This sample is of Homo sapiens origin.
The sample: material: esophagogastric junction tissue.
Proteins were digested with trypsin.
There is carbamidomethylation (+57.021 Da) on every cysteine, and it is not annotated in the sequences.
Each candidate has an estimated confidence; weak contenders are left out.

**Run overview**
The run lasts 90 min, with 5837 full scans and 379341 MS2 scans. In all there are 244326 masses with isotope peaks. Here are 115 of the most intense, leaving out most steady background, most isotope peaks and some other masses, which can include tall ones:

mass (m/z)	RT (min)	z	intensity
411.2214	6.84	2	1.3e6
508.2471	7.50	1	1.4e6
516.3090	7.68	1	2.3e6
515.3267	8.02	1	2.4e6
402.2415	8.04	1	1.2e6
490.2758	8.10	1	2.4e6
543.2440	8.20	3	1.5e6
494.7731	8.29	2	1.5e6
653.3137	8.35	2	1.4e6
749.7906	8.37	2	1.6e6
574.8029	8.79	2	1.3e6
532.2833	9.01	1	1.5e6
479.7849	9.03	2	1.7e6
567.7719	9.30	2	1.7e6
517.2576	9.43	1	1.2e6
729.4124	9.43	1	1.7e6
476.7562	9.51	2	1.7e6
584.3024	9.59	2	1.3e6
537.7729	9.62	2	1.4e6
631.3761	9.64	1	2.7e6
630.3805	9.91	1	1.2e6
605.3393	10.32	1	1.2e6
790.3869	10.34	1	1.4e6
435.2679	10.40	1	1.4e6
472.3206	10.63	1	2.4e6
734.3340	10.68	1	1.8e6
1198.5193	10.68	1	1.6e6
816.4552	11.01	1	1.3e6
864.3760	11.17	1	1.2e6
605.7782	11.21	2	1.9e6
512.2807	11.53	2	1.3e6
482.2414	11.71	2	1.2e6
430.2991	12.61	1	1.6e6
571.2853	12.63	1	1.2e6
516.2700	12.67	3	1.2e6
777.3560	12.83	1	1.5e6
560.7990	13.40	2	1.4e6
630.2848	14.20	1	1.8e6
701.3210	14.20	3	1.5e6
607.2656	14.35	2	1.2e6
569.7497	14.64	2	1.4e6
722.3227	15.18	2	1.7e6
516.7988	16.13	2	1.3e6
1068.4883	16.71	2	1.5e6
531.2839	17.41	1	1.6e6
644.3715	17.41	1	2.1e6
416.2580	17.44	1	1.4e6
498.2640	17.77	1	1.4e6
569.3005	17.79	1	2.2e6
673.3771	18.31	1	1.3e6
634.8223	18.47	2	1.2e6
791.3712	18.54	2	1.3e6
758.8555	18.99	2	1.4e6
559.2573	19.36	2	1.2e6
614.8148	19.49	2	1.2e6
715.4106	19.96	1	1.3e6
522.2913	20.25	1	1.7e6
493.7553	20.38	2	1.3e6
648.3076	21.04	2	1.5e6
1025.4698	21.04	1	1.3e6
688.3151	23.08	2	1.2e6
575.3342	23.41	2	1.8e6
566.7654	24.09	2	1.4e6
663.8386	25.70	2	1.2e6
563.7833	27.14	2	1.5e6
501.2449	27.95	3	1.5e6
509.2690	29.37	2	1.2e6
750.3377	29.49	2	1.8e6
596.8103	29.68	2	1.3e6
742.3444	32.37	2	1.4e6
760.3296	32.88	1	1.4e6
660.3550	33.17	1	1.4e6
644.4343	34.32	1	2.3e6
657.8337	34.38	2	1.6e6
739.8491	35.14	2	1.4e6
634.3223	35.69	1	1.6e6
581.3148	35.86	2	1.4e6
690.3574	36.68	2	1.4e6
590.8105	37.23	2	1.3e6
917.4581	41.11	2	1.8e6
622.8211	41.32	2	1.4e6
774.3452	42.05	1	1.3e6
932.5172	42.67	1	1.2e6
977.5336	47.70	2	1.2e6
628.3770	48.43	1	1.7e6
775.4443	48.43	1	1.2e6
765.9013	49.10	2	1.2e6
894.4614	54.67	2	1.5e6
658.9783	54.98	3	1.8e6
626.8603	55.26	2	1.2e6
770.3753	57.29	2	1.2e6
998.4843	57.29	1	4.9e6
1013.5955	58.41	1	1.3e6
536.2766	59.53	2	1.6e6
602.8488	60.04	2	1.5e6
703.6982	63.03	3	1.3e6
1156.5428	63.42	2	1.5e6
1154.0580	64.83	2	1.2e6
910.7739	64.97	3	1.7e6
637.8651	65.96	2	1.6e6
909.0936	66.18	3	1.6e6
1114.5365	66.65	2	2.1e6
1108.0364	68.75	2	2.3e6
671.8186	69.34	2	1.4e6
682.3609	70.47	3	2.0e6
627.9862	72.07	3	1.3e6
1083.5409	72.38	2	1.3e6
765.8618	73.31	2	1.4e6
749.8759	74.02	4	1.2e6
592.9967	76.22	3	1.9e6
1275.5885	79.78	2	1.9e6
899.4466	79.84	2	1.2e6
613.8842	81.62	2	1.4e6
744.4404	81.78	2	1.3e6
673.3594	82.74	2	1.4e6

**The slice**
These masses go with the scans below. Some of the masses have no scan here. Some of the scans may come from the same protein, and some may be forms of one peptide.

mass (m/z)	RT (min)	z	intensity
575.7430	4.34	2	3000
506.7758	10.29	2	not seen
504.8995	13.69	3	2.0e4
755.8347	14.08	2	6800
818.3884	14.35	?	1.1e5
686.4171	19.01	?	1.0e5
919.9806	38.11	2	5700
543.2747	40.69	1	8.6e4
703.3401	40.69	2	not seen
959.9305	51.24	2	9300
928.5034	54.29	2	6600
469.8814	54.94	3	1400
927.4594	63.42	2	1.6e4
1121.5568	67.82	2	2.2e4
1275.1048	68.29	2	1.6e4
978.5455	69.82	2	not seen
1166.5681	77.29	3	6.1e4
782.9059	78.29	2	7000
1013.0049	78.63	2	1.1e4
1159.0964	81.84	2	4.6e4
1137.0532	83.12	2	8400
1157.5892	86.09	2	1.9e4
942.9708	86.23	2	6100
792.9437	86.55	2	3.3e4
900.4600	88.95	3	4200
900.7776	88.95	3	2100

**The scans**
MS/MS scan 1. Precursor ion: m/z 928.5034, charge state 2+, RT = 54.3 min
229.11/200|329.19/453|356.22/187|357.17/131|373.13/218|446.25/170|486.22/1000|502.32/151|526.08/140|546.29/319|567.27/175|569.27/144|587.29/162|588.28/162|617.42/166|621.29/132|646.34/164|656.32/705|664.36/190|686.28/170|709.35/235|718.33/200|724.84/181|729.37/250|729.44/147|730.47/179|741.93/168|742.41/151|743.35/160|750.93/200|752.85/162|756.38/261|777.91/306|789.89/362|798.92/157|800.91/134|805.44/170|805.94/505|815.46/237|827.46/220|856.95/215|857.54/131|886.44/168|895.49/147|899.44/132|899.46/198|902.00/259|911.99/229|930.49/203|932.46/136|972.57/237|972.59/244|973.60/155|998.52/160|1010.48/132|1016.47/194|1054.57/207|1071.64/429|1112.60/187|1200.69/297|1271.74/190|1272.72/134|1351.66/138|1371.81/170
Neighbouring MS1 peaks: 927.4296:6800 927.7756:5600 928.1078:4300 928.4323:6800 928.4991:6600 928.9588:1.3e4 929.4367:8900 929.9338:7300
Fragment matches: y4 502.32, y6 +NI 729.44, y7 +K 857.54, y8 +D 972.57, y9 +V 1071.64, y10 +E 1200.69, y11 +A 1271.74, b2 +LD 229.11, b4 +QE 486.22, b6 +VA 656.32, b14^2 798.92, y14-18^2 805.44, y14-17^2 805.94, b5-18 567.27, b14-18^2 789.89, a3 329.19, int(IEL) 356.22, int(DQE) 373.13
Likeliest peptide: LDQEVAEVDKNIELLK (99%)

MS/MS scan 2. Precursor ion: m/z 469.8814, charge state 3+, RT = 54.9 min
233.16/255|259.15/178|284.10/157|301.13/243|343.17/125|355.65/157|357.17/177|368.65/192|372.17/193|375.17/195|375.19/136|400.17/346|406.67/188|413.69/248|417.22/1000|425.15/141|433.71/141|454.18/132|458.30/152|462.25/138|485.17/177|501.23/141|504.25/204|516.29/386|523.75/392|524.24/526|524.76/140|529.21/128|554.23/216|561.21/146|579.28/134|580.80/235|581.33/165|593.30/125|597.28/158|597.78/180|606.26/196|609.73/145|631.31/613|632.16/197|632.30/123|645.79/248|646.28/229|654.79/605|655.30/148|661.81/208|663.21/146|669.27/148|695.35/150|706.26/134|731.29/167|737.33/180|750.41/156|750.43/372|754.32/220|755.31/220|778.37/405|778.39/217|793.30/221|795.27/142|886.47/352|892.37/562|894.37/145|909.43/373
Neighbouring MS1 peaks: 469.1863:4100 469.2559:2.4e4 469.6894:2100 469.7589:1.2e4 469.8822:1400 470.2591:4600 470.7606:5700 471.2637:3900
Fragment matches: y4 417.22, y5 +V 516.29, y6 +D 631.31, y7 +F 778.39, y8 +M 909.43, y9^2 +H 523.75, y10^2 +F 597.28, y11^2 +N(deam) 654.79, b7 892.37, y3-17 343.17, y11-18^2 645.79, y11-17^2 646.28, y10^2 iso1 597.78
Likeliest peptide: VN(deam)FHMFDVGGQR (98%)

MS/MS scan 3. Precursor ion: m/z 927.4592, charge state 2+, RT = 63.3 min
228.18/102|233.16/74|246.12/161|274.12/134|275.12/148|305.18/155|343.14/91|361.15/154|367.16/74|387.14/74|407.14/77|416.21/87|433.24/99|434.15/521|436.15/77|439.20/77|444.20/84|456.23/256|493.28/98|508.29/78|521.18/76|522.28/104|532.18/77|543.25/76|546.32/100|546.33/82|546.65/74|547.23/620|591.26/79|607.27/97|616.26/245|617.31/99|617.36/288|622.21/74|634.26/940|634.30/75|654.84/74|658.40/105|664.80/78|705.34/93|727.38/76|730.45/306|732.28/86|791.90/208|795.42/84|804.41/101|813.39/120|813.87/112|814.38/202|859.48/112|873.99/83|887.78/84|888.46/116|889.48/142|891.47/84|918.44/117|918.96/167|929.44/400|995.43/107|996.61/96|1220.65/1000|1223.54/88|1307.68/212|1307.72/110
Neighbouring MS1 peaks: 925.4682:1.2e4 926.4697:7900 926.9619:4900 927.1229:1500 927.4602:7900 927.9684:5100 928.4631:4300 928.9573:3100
Fragment matches: y3 +TGK 305.18, y4 +Q 433.24, y5 +L 546.33, y6 +A 617.36, y7 +L 730.45, y8 +E 859.48, y11 +PTY 1220.65, y12 +S 1307.68, b2 +CL 274.12, b3 +C 434.15, b4 +L 547.23, b5 +S 634.26, b8 +PTY 995.43, y4-17 416.21, b5-18 616.26, a2 246.12, p-18^2 918.44, p-17^2 918.96, int(CLS) 361.15
Likeliest peptide: CLCLSPTYELALQTGK (99%)

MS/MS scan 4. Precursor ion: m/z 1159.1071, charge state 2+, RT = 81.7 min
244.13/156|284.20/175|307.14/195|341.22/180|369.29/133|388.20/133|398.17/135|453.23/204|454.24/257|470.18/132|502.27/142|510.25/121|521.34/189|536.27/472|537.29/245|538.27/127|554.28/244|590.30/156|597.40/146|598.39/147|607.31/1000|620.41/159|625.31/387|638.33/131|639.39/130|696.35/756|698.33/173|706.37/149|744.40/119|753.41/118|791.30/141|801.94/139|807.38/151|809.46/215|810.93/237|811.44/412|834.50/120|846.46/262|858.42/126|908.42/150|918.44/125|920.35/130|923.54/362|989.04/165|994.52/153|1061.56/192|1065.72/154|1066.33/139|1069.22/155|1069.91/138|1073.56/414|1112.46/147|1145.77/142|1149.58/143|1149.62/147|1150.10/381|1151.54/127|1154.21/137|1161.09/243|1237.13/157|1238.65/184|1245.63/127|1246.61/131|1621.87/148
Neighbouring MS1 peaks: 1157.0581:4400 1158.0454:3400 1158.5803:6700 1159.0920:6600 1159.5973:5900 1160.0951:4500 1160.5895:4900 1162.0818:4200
Fragment matches: y2 +CK 307.14, b3 +IAV 284.20, b6 +LSL 597.40, b10 1073.56, y15-18^2 908.42
Likeliest peptide: IAVLSLSEMEPQDLELELCK (55%); or PDHLFTGLIGNTNNRAPGVPAR (10%)

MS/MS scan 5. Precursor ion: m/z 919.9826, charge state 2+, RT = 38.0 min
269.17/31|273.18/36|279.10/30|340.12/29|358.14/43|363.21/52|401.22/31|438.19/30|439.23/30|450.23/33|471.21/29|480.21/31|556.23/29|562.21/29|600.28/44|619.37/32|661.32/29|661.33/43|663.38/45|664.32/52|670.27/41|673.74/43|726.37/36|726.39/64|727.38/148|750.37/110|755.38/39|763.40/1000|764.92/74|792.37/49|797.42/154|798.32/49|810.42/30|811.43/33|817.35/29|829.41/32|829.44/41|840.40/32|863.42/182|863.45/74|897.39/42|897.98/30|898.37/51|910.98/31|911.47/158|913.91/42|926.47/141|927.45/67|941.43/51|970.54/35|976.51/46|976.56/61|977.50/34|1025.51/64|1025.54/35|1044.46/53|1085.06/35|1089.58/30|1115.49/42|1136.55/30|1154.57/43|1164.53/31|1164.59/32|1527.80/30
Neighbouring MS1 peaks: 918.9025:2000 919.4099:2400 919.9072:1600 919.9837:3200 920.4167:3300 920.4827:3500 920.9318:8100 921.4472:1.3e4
Fragment matches: y7 664.32, y8 +Q 792.37, y9 +A 863.42, y10 +I 976.51, y11 +L 1089.58, y15^2 763.40, b7 750.37, b8 +L 863.45, b9 +I 976.56, p-18^2 910.98, p-17^2 911.47, int(PPQNLI) 663.38
Likeliest peptide: LAEPPQNLIAQSQSGTGK (90%)

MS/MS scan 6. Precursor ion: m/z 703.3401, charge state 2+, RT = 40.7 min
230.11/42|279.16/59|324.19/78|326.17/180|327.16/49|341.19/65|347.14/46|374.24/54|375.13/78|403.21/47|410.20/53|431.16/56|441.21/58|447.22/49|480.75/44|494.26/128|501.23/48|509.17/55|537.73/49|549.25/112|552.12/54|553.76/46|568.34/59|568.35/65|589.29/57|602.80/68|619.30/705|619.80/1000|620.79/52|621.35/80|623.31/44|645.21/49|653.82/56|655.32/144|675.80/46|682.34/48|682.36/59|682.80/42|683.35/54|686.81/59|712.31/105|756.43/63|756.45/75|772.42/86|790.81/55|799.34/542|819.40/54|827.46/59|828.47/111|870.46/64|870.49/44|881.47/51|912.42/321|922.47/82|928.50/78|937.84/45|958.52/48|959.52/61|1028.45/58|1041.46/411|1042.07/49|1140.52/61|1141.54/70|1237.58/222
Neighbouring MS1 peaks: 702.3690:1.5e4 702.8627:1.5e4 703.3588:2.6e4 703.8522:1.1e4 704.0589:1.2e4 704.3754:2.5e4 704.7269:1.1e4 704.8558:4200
Fragment matches: y4 549.25, y5 +Y 712.31, y6 +S 799.34, y7 +I 912.42, y8 +E 1041.46, y9 +V 1140.52, y10 +P 1237.58, y10^2 619.30, b5 494.26, int(PVE) 326.17, y10^2 iso1 619.80
Likeliest peptide: PAPVEISYENMR (99%)

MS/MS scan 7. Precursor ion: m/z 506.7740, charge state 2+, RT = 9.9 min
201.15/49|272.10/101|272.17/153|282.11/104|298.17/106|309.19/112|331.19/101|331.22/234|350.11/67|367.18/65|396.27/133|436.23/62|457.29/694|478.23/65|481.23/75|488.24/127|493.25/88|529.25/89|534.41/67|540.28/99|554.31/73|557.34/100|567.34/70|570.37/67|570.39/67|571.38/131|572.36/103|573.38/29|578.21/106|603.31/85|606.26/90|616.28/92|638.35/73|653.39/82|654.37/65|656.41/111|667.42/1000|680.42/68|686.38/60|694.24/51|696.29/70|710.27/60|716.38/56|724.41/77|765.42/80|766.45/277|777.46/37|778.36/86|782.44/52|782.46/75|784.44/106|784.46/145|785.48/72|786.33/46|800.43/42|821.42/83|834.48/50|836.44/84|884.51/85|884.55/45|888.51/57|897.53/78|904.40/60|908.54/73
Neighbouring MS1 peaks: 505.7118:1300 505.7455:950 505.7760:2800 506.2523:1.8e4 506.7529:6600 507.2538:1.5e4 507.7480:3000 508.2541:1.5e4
Fragment matches: y2 +PR 272.17, y4 +GK 457.29, y5 +L 570.37, y6 +P 667.42, y7 +D 782.46, y7-17 765.42
Likeliest peptide: ETDPLGKPR (99%)

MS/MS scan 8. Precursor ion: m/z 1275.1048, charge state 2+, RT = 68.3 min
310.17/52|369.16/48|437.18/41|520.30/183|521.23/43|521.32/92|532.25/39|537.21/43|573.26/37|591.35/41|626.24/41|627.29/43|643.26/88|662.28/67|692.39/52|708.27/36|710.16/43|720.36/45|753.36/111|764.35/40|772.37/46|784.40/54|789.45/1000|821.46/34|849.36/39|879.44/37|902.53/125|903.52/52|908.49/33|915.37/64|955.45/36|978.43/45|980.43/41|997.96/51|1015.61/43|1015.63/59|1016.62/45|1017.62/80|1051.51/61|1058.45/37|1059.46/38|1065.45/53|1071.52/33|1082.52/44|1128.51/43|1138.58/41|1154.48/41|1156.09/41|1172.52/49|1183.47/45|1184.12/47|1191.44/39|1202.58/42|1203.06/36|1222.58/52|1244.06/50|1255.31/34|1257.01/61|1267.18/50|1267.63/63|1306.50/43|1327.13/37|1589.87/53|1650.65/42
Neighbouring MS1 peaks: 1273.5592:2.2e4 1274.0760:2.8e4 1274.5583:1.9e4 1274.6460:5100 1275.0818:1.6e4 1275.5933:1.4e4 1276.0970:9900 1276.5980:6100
Fragment matches: y2 +YK 310.17, y4 +PL 520.30, y5 +A 591.35, y6 +T 692.39, y7 +P 789.45, y8 +I 902.53, y9 +I 1015.61, b10 1191.44, b11 +D 1306.50, y19-17^2 1071.52, y9 iso1 1016.62
Likeliest peptide: M(ox)ENQSENNDIDEVIIPTAPLYK (90%)

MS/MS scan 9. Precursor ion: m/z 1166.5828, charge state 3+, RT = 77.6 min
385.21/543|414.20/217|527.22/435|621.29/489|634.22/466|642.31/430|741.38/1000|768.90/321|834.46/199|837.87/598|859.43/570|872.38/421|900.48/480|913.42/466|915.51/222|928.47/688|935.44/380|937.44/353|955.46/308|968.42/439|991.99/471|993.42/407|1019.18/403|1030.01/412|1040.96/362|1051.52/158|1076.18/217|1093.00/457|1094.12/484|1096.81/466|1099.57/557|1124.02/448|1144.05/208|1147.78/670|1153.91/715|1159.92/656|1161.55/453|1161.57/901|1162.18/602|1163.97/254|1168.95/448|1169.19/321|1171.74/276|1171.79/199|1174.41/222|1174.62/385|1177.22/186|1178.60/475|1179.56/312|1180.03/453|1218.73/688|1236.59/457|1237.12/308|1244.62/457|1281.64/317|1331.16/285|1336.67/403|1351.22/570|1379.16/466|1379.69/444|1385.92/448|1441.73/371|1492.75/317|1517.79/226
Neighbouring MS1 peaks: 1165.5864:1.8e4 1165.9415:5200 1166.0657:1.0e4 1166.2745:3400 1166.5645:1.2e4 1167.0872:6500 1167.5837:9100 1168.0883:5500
Fragment matches: y16^2 935.44, y17^2 +L 991.99, y21^2 1236.59, y26^2 1492.75, b4 385.21, b6 +EQ 642.31, b7 +V 741.38
Likeliest peptide: GIDVEQVSVVINFDLPVDKDGNPDNETYLHR (90%)

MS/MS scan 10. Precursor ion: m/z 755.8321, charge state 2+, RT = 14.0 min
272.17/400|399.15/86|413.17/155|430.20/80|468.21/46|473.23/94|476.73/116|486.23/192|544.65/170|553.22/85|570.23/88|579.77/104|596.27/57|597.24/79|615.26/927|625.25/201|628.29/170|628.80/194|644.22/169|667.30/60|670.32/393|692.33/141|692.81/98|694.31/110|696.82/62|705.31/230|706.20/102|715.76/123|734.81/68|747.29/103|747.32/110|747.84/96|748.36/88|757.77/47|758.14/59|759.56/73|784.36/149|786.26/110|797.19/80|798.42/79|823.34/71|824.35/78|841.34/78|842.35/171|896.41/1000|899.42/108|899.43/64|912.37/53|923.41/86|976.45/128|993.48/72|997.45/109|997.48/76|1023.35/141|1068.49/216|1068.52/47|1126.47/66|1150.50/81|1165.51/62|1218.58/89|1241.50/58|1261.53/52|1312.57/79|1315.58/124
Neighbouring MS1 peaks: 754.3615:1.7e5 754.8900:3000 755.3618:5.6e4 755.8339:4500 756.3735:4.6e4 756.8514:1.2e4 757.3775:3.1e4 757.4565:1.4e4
Fragment matches: y2 +PR 272.17, y6 670.32, y8 +PE 896.41, y9 +T 997.45, y10 +A 1068.49, y12 +ED 1312.57, y13^2 +P 705.31, b6 615.26, b8 +PE 841.34, y11-18 1165.51, b6-18 597.24, b7-18 694.31, b8-18 823.34, p-17^2 747.32, int(PGED) 399.15, int(PEDA) 413.17
Likeliest peptide: TPEDATPEPGEDPR (99%)

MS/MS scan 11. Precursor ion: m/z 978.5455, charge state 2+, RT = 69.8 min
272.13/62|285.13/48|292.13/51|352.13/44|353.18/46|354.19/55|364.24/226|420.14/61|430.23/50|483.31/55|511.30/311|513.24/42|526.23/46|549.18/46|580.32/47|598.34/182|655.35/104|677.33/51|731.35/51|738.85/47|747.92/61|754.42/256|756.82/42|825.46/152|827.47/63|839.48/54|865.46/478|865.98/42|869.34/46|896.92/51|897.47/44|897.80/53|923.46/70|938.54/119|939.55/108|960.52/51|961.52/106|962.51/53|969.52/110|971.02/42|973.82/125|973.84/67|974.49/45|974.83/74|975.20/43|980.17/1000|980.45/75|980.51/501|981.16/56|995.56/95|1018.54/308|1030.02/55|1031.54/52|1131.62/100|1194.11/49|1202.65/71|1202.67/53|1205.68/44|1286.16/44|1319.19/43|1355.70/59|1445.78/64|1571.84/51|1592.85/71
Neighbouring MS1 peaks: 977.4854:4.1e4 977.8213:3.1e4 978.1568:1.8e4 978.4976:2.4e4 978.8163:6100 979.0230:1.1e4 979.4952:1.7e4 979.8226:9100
Fragment matches: y8 961.52, y9 +G 1018.54, y10 +L 1131.62, y11 +A 1202.65, y14 +SGV 1445.78, y15 +F 1592.85, y16^2 +H 865.46, b3 +LIH 364.24, b4 +F 511.30, b5 +S 598.34, b6 +G 655.35, b7 +V 754.42, b8 +A 825.46, b9 +L 938.54, b10 +G 995.56, b13 +EAC 1355.70, b5-18 580.32, a4 483.31, p-18^2 969.52
Likeliest peptide: LIHFSGVALGEACTIVLR (99%)

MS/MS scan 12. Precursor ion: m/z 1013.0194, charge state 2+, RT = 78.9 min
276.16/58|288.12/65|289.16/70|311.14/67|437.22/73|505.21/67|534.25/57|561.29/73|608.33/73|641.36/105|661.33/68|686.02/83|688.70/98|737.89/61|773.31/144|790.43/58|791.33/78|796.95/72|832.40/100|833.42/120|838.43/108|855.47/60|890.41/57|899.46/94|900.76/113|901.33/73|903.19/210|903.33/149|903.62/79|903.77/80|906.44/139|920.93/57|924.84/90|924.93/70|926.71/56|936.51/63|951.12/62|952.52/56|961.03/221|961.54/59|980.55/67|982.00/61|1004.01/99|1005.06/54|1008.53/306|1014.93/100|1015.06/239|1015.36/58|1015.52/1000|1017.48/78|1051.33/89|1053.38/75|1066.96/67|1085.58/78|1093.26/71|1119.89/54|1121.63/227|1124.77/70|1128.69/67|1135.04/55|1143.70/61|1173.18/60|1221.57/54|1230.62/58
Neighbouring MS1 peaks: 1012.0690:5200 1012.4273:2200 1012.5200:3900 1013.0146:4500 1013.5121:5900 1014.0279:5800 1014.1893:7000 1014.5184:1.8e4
Fragment matches: y5 608.33, y7 +TE 838.43, y9 +GI 1008.53, y10 +L 1121.63, b3 +EGT 288.12, b8 791.33, b10 +IL 1017.48, b8-18 773.31, p-18^2 1004.01
Likeliest peptide: EGTIGDM(ox)AILGITESFQVK (90%)

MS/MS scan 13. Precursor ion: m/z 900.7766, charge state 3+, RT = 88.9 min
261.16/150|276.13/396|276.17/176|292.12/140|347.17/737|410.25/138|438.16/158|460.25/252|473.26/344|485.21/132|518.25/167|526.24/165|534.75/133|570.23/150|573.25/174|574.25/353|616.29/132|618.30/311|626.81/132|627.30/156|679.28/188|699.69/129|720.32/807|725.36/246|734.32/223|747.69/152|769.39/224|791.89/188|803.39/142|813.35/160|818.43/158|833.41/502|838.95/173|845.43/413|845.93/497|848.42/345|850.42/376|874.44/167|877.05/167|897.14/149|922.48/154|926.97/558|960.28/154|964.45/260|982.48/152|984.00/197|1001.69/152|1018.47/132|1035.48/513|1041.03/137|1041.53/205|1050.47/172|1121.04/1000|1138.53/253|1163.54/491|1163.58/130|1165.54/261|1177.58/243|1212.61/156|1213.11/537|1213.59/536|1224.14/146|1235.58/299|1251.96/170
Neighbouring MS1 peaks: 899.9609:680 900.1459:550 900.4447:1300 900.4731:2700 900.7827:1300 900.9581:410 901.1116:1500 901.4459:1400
Fragment matches: y2 +TR 276.17, y4 +CH 573.25, y5 +F 720.32, y6 +I 833.41, y7 +M 964.45, y8 +A 1035.48, y8^2 518.25, y9 +Q 1163.54, y15^2 845.43, y16^2 +Y 926.97, y18^2 +N(deam)L 1041.03, y19^2 +C 1121.04, y20^2 +L 1177.58, y21^2 +A 1213.11, b2 +FQ 276.13, b3 +A 347.17, b4 +L 460.25, y8-17 1018.47, b9-18 1050.47, b11-17 1235.58, int(IF) 261.16, y15^2 iso1 845.93, y18^2 iso1 1041.53
Likeliest peptide: FQALCN(deam)LYGAITIAQAMIFCHTR (60%); or FQALCNLYGAITIAQAMIFCHTR at M+1 (10%); or FQALCNLYGAITIAQ(deam)AMIFCHTR (10%)

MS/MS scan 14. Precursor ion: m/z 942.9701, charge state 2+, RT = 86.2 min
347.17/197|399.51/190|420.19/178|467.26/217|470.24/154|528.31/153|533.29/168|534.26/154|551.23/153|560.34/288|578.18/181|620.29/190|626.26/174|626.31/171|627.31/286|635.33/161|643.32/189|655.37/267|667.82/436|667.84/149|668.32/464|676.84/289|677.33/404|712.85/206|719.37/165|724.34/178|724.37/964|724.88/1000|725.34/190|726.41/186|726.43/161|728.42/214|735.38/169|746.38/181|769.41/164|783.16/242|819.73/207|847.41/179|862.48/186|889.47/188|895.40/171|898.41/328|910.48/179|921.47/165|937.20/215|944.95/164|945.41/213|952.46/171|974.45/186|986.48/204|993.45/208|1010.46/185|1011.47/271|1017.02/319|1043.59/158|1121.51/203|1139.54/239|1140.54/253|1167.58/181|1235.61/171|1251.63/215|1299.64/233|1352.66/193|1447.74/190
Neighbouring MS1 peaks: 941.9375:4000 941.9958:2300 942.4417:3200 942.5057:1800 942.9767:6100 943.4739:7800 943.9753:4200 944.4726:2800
Fragment matches: y4 420.19, b3 +FQA 347.17, b5 +LC 620.29, b7 +NL 847.41, b8 +Y 1010.46, b11 +GAI 1251.63, b12 +T 1352.66, b8-17 993.45, b10-17 1121.51, b13-18 1447.74
Likeliest peptide: FQALCNLYGAITIAQAM (85%)

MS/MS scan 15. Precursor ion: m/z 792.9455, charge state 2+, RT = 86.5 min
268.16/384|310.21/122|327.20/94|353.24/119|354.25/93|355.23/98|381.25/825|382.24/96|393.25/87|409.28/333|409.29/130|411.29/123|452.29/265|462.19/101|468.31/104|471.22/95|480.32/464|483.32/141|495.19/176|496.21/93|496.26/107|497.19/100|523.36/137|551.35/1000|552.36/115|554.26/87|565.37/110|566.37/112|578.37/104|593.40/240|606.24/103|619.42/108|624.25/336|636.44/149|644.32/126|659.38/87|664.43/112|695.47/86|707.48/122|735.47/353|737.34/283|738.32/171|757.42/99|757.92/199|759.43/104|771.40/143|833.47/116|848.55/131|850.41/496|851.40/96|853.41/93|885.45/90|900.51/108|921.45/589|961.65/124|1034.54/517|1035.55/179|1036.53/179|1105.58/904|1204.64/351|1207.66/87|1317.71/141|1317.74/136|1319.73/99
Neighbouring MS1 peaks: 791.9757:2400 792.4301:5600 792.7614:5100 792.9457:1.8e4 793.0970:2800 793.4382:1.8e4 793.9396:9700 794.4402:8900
Fragment matches: y5 624.25, y6 +I 737.34, y7 +L 850.41, y8 +A 921.45, y9 +L 1034.54, y10 +A 1105.58, y11 +V 1204.64, y12 +L 1317.71, y12^2 659.38, y14^2 +PV 757.42, b3 +APV 268.16, b4 +L 381.25, b5 +V 480.32, b6 +A 551.35, b7 +L 664.43, b8 +A 735.47, b9 +L 848.55, b10 +I 961.65, y5-18 606.24, a6 523.36, a7 636.44, a8 707.48, int(PVL) 310.21, int(VALA) 355.23, int(PVLV) 409.28, int(PVLVAL) 593.40
Likeliest peptide: APVLVALALIECGMK (99%)

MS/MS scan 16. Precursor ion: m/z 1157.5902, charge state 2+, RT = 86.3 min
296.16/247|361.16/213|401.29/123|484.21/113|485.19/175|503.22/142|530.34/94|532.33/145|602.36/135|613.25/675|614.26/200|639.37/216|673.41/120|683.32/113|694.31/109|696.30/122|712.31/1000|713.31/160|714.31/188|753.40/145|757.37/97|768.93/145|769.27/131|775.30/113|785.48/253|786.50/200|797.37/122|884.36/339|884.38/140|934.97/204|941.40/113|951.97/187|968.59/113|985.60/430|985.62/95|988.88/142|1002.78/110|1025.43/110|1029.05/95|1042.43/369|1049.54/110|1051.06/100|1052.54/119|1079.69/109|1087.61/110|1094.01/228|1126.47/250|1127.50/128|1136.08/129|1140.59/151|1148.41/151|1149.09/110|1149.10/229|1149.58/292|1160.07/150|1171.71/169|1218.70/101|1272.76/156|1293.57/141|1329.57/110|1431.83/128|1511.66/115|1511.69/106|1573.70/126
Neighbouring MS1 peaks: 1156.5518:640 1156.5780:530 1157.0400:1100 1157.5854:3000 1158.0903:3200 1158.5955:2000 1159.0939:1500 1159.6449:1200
Fragment matches: y3 +LLR 401.29, y7 785.48, y9 +TV 985.60, y11 +SV 1171.71, y12 +T 1272.76, b4 484.21, b5 +E 613.25, b6 +V 712.31, b8 +GD 884.36, b9 +G 941.40, b10 +T 1042.43, b13 +TSV 1329.57, y9-17 968.59, b6-18 694.31, b10-17 1025.43, b11-17 1126.47, b15-18 1511.69, p-17^2 1149.09, p-17^2 iso1 1149.58
Likeliest peptide: (+26)-VQDDEVGDGTTSVTVLAAELLR (40%)

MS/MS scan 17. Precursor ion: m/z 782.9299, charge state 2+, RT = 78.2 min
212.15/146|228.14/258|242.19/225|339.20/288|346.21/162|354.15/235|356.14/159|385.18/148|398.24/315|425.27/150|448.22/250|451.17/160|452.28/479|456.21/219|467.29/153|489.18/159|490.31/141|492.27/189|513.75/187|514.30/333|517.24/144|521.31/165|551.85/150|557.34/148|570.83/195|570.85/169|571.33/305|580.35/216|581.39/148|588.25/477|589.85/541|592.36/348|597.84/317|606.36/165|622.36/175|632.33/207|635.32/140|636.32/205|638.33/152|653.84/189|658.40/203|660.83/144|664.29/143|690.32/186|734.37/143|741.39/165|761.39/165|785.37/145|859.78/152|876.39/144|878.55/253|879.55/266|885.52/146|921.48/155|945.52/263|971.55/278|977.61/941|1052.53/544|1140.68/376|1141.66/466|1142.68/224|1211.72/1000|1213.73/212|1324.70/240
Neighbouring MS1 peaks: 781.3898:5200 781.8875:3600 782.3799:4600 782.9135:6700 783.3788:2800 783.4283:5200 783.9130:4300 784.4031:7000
Fragment matches: y3 +MGF 354.15, y5 +YA 588.25, b2 +LK 242.19, b8 878.55, b9 +V 977.61, b10 +Y 1140.68, b10^2 570.85, b11 +A 1211.72, b11^2 606.36, b11-17^2 597.84, int(PQLL) 452.28, int(PQLLQ) 580.35
Likeliest peptide: LKPQLLQGVYAMGF (40%)

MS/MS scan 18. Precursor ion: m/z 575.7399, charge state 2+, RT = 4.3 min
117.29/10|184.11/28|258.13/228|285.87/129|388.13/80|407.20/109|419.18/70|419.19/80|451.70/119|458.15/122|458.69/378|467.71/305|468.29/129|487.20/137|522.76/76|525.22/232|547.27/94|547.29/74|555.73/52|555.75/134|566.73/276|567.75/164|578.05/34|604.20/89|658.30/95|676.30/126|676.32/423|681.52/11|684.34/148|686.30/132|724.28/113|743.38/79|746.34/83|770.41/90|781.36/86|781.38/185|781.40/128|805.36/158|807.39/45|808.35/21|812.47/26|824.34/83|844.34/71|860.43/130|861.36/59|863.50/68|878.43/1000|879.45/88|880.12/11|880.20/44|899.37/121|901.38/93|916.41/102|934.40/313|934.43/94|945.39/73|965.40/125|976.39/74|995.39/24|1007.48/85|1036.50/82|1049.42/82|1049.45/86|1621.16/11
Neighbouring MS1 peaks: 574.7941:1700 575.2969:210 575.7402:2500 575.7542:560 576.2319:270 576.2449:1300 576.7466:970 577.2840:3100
Fragment matches: y3 +EDR 419.19, y4 +K 547.29, y5 +E 676.32, y6 +E 805.36, y7 +E 934.40, y7^2 467.71, y8 +D 1049.45, y8^2 525.22, b5 604.20, b7 +KE 861.36, b8 +D 976.39, y5-18 658.30, y7-18 916.41, b7-17 844.34, p-18^2 566.73, int(EEE) 388.13
Likeliest peptide: TDEEEKEDR (99%)

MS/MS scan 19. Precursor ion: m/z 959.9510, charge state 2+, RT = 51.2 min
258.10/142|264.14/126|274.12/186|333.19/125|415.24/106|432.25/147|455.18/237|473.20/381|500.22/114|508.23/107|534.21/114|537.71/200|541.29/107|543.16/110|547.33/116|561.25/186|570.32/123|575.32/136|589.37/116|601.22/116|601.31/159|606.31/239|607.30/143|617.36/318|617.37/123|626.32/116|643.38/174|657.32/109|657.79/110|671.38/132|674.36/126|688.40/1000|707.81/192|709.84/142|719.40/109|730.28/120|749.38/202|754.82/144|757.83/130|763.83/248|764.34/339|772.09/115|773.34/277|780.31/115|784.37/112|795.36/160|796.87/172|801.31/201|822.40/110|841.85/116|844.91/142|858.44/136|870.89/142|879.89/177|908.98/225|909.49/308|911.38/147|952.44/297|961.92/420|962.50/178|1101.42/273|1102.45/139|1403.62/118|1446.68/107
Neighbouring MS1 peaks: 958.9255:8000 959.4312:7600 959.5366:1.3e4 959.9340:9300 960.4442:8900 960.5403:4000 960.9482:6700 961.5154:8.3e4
Fragment matches: y5 432.25, y7 +SS 606.31, y8 +L 719.40, y15 1446.68, b4 473.20, b6 +PC 730.28, b7 +A 801.31, b10 +DNA 1101.42, b4-18 455.18
Likeliest peptide: EQSQPCADNAVLSSGLTAA (90%)

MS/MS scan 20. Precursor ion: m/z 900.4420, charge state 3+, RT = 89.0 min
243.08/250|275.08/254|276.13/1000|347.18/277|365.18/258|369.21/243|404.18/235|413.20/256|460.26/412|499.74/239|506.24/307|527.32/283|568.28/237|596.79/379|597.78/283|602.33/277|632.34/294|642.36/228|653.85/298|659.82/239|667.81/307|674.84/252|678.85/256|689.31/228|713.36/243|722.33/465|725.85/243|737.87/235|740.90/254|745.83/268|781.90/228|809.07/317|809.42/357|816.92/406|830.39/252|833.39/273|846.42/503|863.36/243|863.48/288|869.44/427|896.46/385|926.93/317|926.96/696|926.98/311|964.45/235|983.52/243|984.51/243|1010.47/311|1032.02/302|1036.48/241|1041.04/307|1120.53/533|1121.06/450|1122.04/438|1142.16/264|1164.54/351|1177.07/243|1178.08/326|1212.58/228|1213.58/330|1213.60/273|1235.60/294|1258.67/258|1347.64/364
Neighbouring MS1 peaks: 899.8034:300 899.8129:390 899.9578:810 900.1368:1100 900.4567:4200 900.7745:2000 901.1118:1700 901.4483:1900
Fragment matches: y6 833.39, y7 +M 964.45, y11 1347.64, y14^2 +AIT 816.92, y16^2 +YG 926.96, y19^2 +CNL 1120.53, y20^2 +L 1177.07, b2 +FQ 276.13, b4 +AL 460.26, b8 1010.47, b21^2 1212.58, b7-17 830.39
Likeliest peptide: FQALCNLYGAITIAQAMIFCHTR (99%)

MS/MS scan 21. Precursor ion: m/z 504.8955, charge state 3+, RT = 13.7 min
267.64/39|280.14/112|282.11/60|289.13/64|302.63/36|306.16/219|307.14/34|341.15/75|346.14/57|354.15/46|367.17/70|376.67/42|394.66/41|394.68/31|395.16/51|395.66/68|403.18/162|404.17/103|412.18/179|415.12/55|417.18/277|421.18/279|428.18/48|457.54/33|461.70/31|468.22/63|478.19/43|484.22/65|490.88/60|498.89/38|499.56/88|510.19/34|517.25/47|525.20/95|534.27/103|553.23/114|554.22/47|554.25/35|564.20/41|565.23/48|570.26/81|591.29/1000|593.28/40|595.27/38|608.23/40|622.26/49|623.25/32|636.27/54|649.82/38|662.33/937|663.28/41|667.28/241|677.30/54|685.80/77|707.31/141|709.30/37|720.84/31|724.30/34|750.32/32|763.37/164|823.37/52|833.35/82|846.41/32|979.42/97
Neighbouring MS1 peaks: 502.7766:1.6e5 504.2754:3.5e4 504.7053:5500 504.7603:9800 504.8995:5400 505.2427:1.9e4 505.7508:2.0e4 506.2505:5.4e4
Fragment matches: y2 +MR 306.16, y3 +D 421.18, y4 +L 534.27, y4^2 267.64, y5 +G 591.29, y6 +A 662.33, y7 +T 763.37, y8 +T(-h2o) 846.41, y13^2 685.80, y13^3 457.54, b3 +AAH 280.14, b6 +SEG 553.23, b7 +N 667.28, b8 +T(-h2o) 750.32, b10^2 +TA 461.70, b11 +G 979.42, y2-17 289.13, y3-18 403.18, y4-17 517.25, b9-18 833.35, b9-18^2 417.18, b13-18^2 595.27, p-18^3 498.89
Likeliest peptide: AAHSEGNT(-h2o)TAGLDMR (90%)

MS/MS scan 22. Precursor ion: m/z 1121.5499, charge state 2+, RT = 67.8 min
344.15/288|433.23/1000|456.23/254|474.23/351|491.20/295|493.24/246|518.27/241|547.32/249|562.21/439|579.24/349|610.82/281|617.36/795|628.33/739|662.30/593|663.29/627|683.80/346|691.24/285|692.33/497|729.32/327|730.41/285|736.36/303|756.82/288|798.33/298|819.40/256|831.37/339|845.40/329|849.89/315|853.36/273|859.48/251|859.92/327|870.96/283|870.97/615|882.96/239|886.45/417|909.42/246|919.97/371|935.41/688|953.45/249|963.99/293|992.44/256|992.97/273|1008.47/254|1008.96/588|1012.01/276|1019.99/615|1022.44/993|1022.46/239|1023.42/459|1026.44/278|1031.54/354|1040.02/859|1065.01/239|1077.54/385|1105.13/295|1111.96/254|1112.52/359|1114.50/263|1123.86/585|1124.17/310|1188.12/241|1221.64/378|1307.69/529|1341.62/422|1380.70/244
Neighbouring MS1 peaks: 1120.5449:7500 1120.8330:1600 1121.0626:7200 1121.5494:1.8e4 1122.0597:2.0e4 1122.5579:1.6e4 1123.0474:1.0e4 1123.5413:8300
Compared with scan 3, this peptide measures about 388.18 Da heavier. Recurring here: that scan's y4, y6, y8 and y12. Shifted by that mass: scan 3's b2 to 662.30 (b5 here), b4 to 935.41 (b7 here), b5 to 1022.44 (b8 here).
Fragment matches: y4 433.23, y6 +AL 617.36, y8 +EL 859.48, y11^2 +PTY 610.82, y12 +S 1307.69, y18^2 1040.02, b5 662.30, b7 +CL 935.41, b8 +S 1022.44, int(LCLS) 474.23, int(QCLC) 562.21
Likeliest peptide: YPQCLCLSPTYELALQTGK (90%)

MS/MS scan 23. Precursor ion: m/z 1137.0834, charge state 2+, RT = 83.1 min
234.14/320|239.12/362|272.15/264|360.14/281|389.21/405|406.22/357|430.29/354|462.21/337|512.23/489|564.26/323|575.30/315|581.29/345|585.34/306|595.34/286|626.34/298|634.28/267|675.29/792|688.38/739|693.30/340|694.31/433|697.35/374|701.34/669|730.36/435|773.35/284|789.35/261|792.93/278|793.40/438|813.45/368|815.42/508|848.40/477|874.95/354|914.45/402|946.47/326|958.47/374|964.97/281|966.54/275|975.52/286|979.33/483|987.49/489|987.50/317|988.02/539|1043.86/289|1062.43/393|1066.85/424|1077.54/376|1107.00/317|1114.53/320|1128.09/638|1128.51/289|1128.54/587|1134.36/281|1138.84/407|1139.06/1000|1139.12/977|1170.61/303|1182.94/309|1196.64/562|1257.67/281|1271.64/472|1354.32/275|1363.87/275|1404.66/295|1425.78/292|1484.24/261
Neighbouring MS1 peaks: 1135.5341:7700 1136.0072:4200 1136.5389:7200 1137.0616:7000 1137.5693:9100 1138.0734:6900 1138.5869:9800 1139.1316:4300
Fragment matches: y5 585.34, y7 +VE 813.45, y11 1257.67, y14^2 +CPA 793.40, y17^2 +FQI 987.50, b4 575.30, b5 +I 688.38, b6 +C 848.40, y6-17 697.35
Likeliest peptide: WIFQICPATETIVENLKPN (75%)

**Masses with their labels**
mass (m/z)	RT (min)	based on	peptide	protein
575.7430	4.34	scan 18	TDEEEKEDR	DDX19A (or a close relative)
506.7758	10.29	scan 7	ETDPLGKPR	ABI3BP
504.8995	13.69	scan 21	AAHSEGNT(-h2o)TAGLDMR	CCT2
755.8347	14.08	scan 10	TPEDATPEPGEDPR	GNAS
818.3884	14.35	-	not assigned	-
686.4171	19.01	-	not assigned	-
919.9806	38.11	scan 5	LAEPPQNLIAQSQSGTGK	DDX19A (or a close relative)
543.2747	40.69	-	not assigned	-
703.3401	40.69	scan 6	PAPVEISYENMR	PTP4A2
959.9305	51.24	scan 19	EQSQPCADNAVLSSGLTAA	CSNK2A2
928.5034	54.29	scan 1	LDQEVAEVDKNIELLK	TSG101
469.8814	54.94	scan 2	VN(deam)FHMFDVGGQR	GNAS (or a close relative)
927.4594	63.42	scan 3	CLCLSPTYELALQTGK	DDX19A (or a close relative)
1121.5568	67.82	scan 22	YPQCLCLSPTYELALQTGK	DDX19A (or a close relative)
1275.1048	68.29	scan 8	M(ox)ENQSENNDIDEVIIPTAPLYK	TSG101
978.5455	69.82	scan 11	LIHFSGVALGEACTIVLR	CCT2
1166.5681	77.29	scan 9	GIDVEQVSVVINFDLPVDKDGNPDNETYLHR	DDX19A (or a close relative)
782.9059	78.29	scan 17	LKPQLLQGVYAMGF (only a guess)	DDX19A (or a close relative), if the peptide is right
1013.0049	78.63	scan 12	EGTIGDM(ox)AILGITESFQVK	CCT2
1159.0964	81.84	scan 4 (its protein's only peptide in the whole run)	IAVLSLSEMEPQDLELELCK (uncertain)	INPP5F, if the peptide is right (rests on one peptide)
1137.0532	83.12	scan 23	WIFQICPATETIVENLKPN (uncertain)	ABI3BP, if the peptide is right
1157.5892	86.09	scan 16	(+26)-VQDDEVGDGTTSVTVLAAELLR (only a guess)	CCT2, if the peptide is right
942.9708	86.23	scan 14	FQALCNLYGAITIAQAM	DDX19A (or a close relative)
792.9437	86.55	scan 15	APVLVALALIECGMK	PTP4A2
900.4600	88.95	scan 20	FQALCNLYGAITIAQAMIFCHTR	DDX19A (or a close relative)
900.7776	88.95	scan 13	FQALCN(deam)LYGAITIAQAMIFCHTR (uncertain)	DDX19A (or a close relative), if the peptide is right

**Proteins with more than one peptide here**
- Scans 1 and 8: 2 peptides of Tumor susceptibility gene 101 protein (TSG101, Q99816). These scans cover residues 277-292 and 305-326 of its 390 residues.
- Scans 2 and 10: 2 peptides of Guanine nucleotide-binding protein G(s) subunit alpha isoforms short (GNAS, P63092). These scans cover residues 217-228 and 320-333 of its 394 residues. 1 of the peptides could also come from a close relative.
- Scans 3, 5, 9, 14, 18, 20 and 22: 7 peptides of ATP-dependent RNA helicase DDX19A (DDX19A, Q9NUU7). These scans cover residues 47-55, 126-143, 161-179, 320-342 and 395-425 of its 478 residues. Each could also come from a close relative. Scans 13 and 17 may belong here too.
- Scans 6 and 15: 2 peptides of Protein tyrosine phosphatase type IVA 2 (PTP4A2, Q12974). These scans cover residues 4-15 and 108-122 of its 167 residues.
- Scans 11, 12 and 21: 3 peptides of T-complex protein 1 subunit beta (CCT2, P78371). These scans cover residues 359-376 and 467-500 of its 535 residues. Scan 16 may belong here too.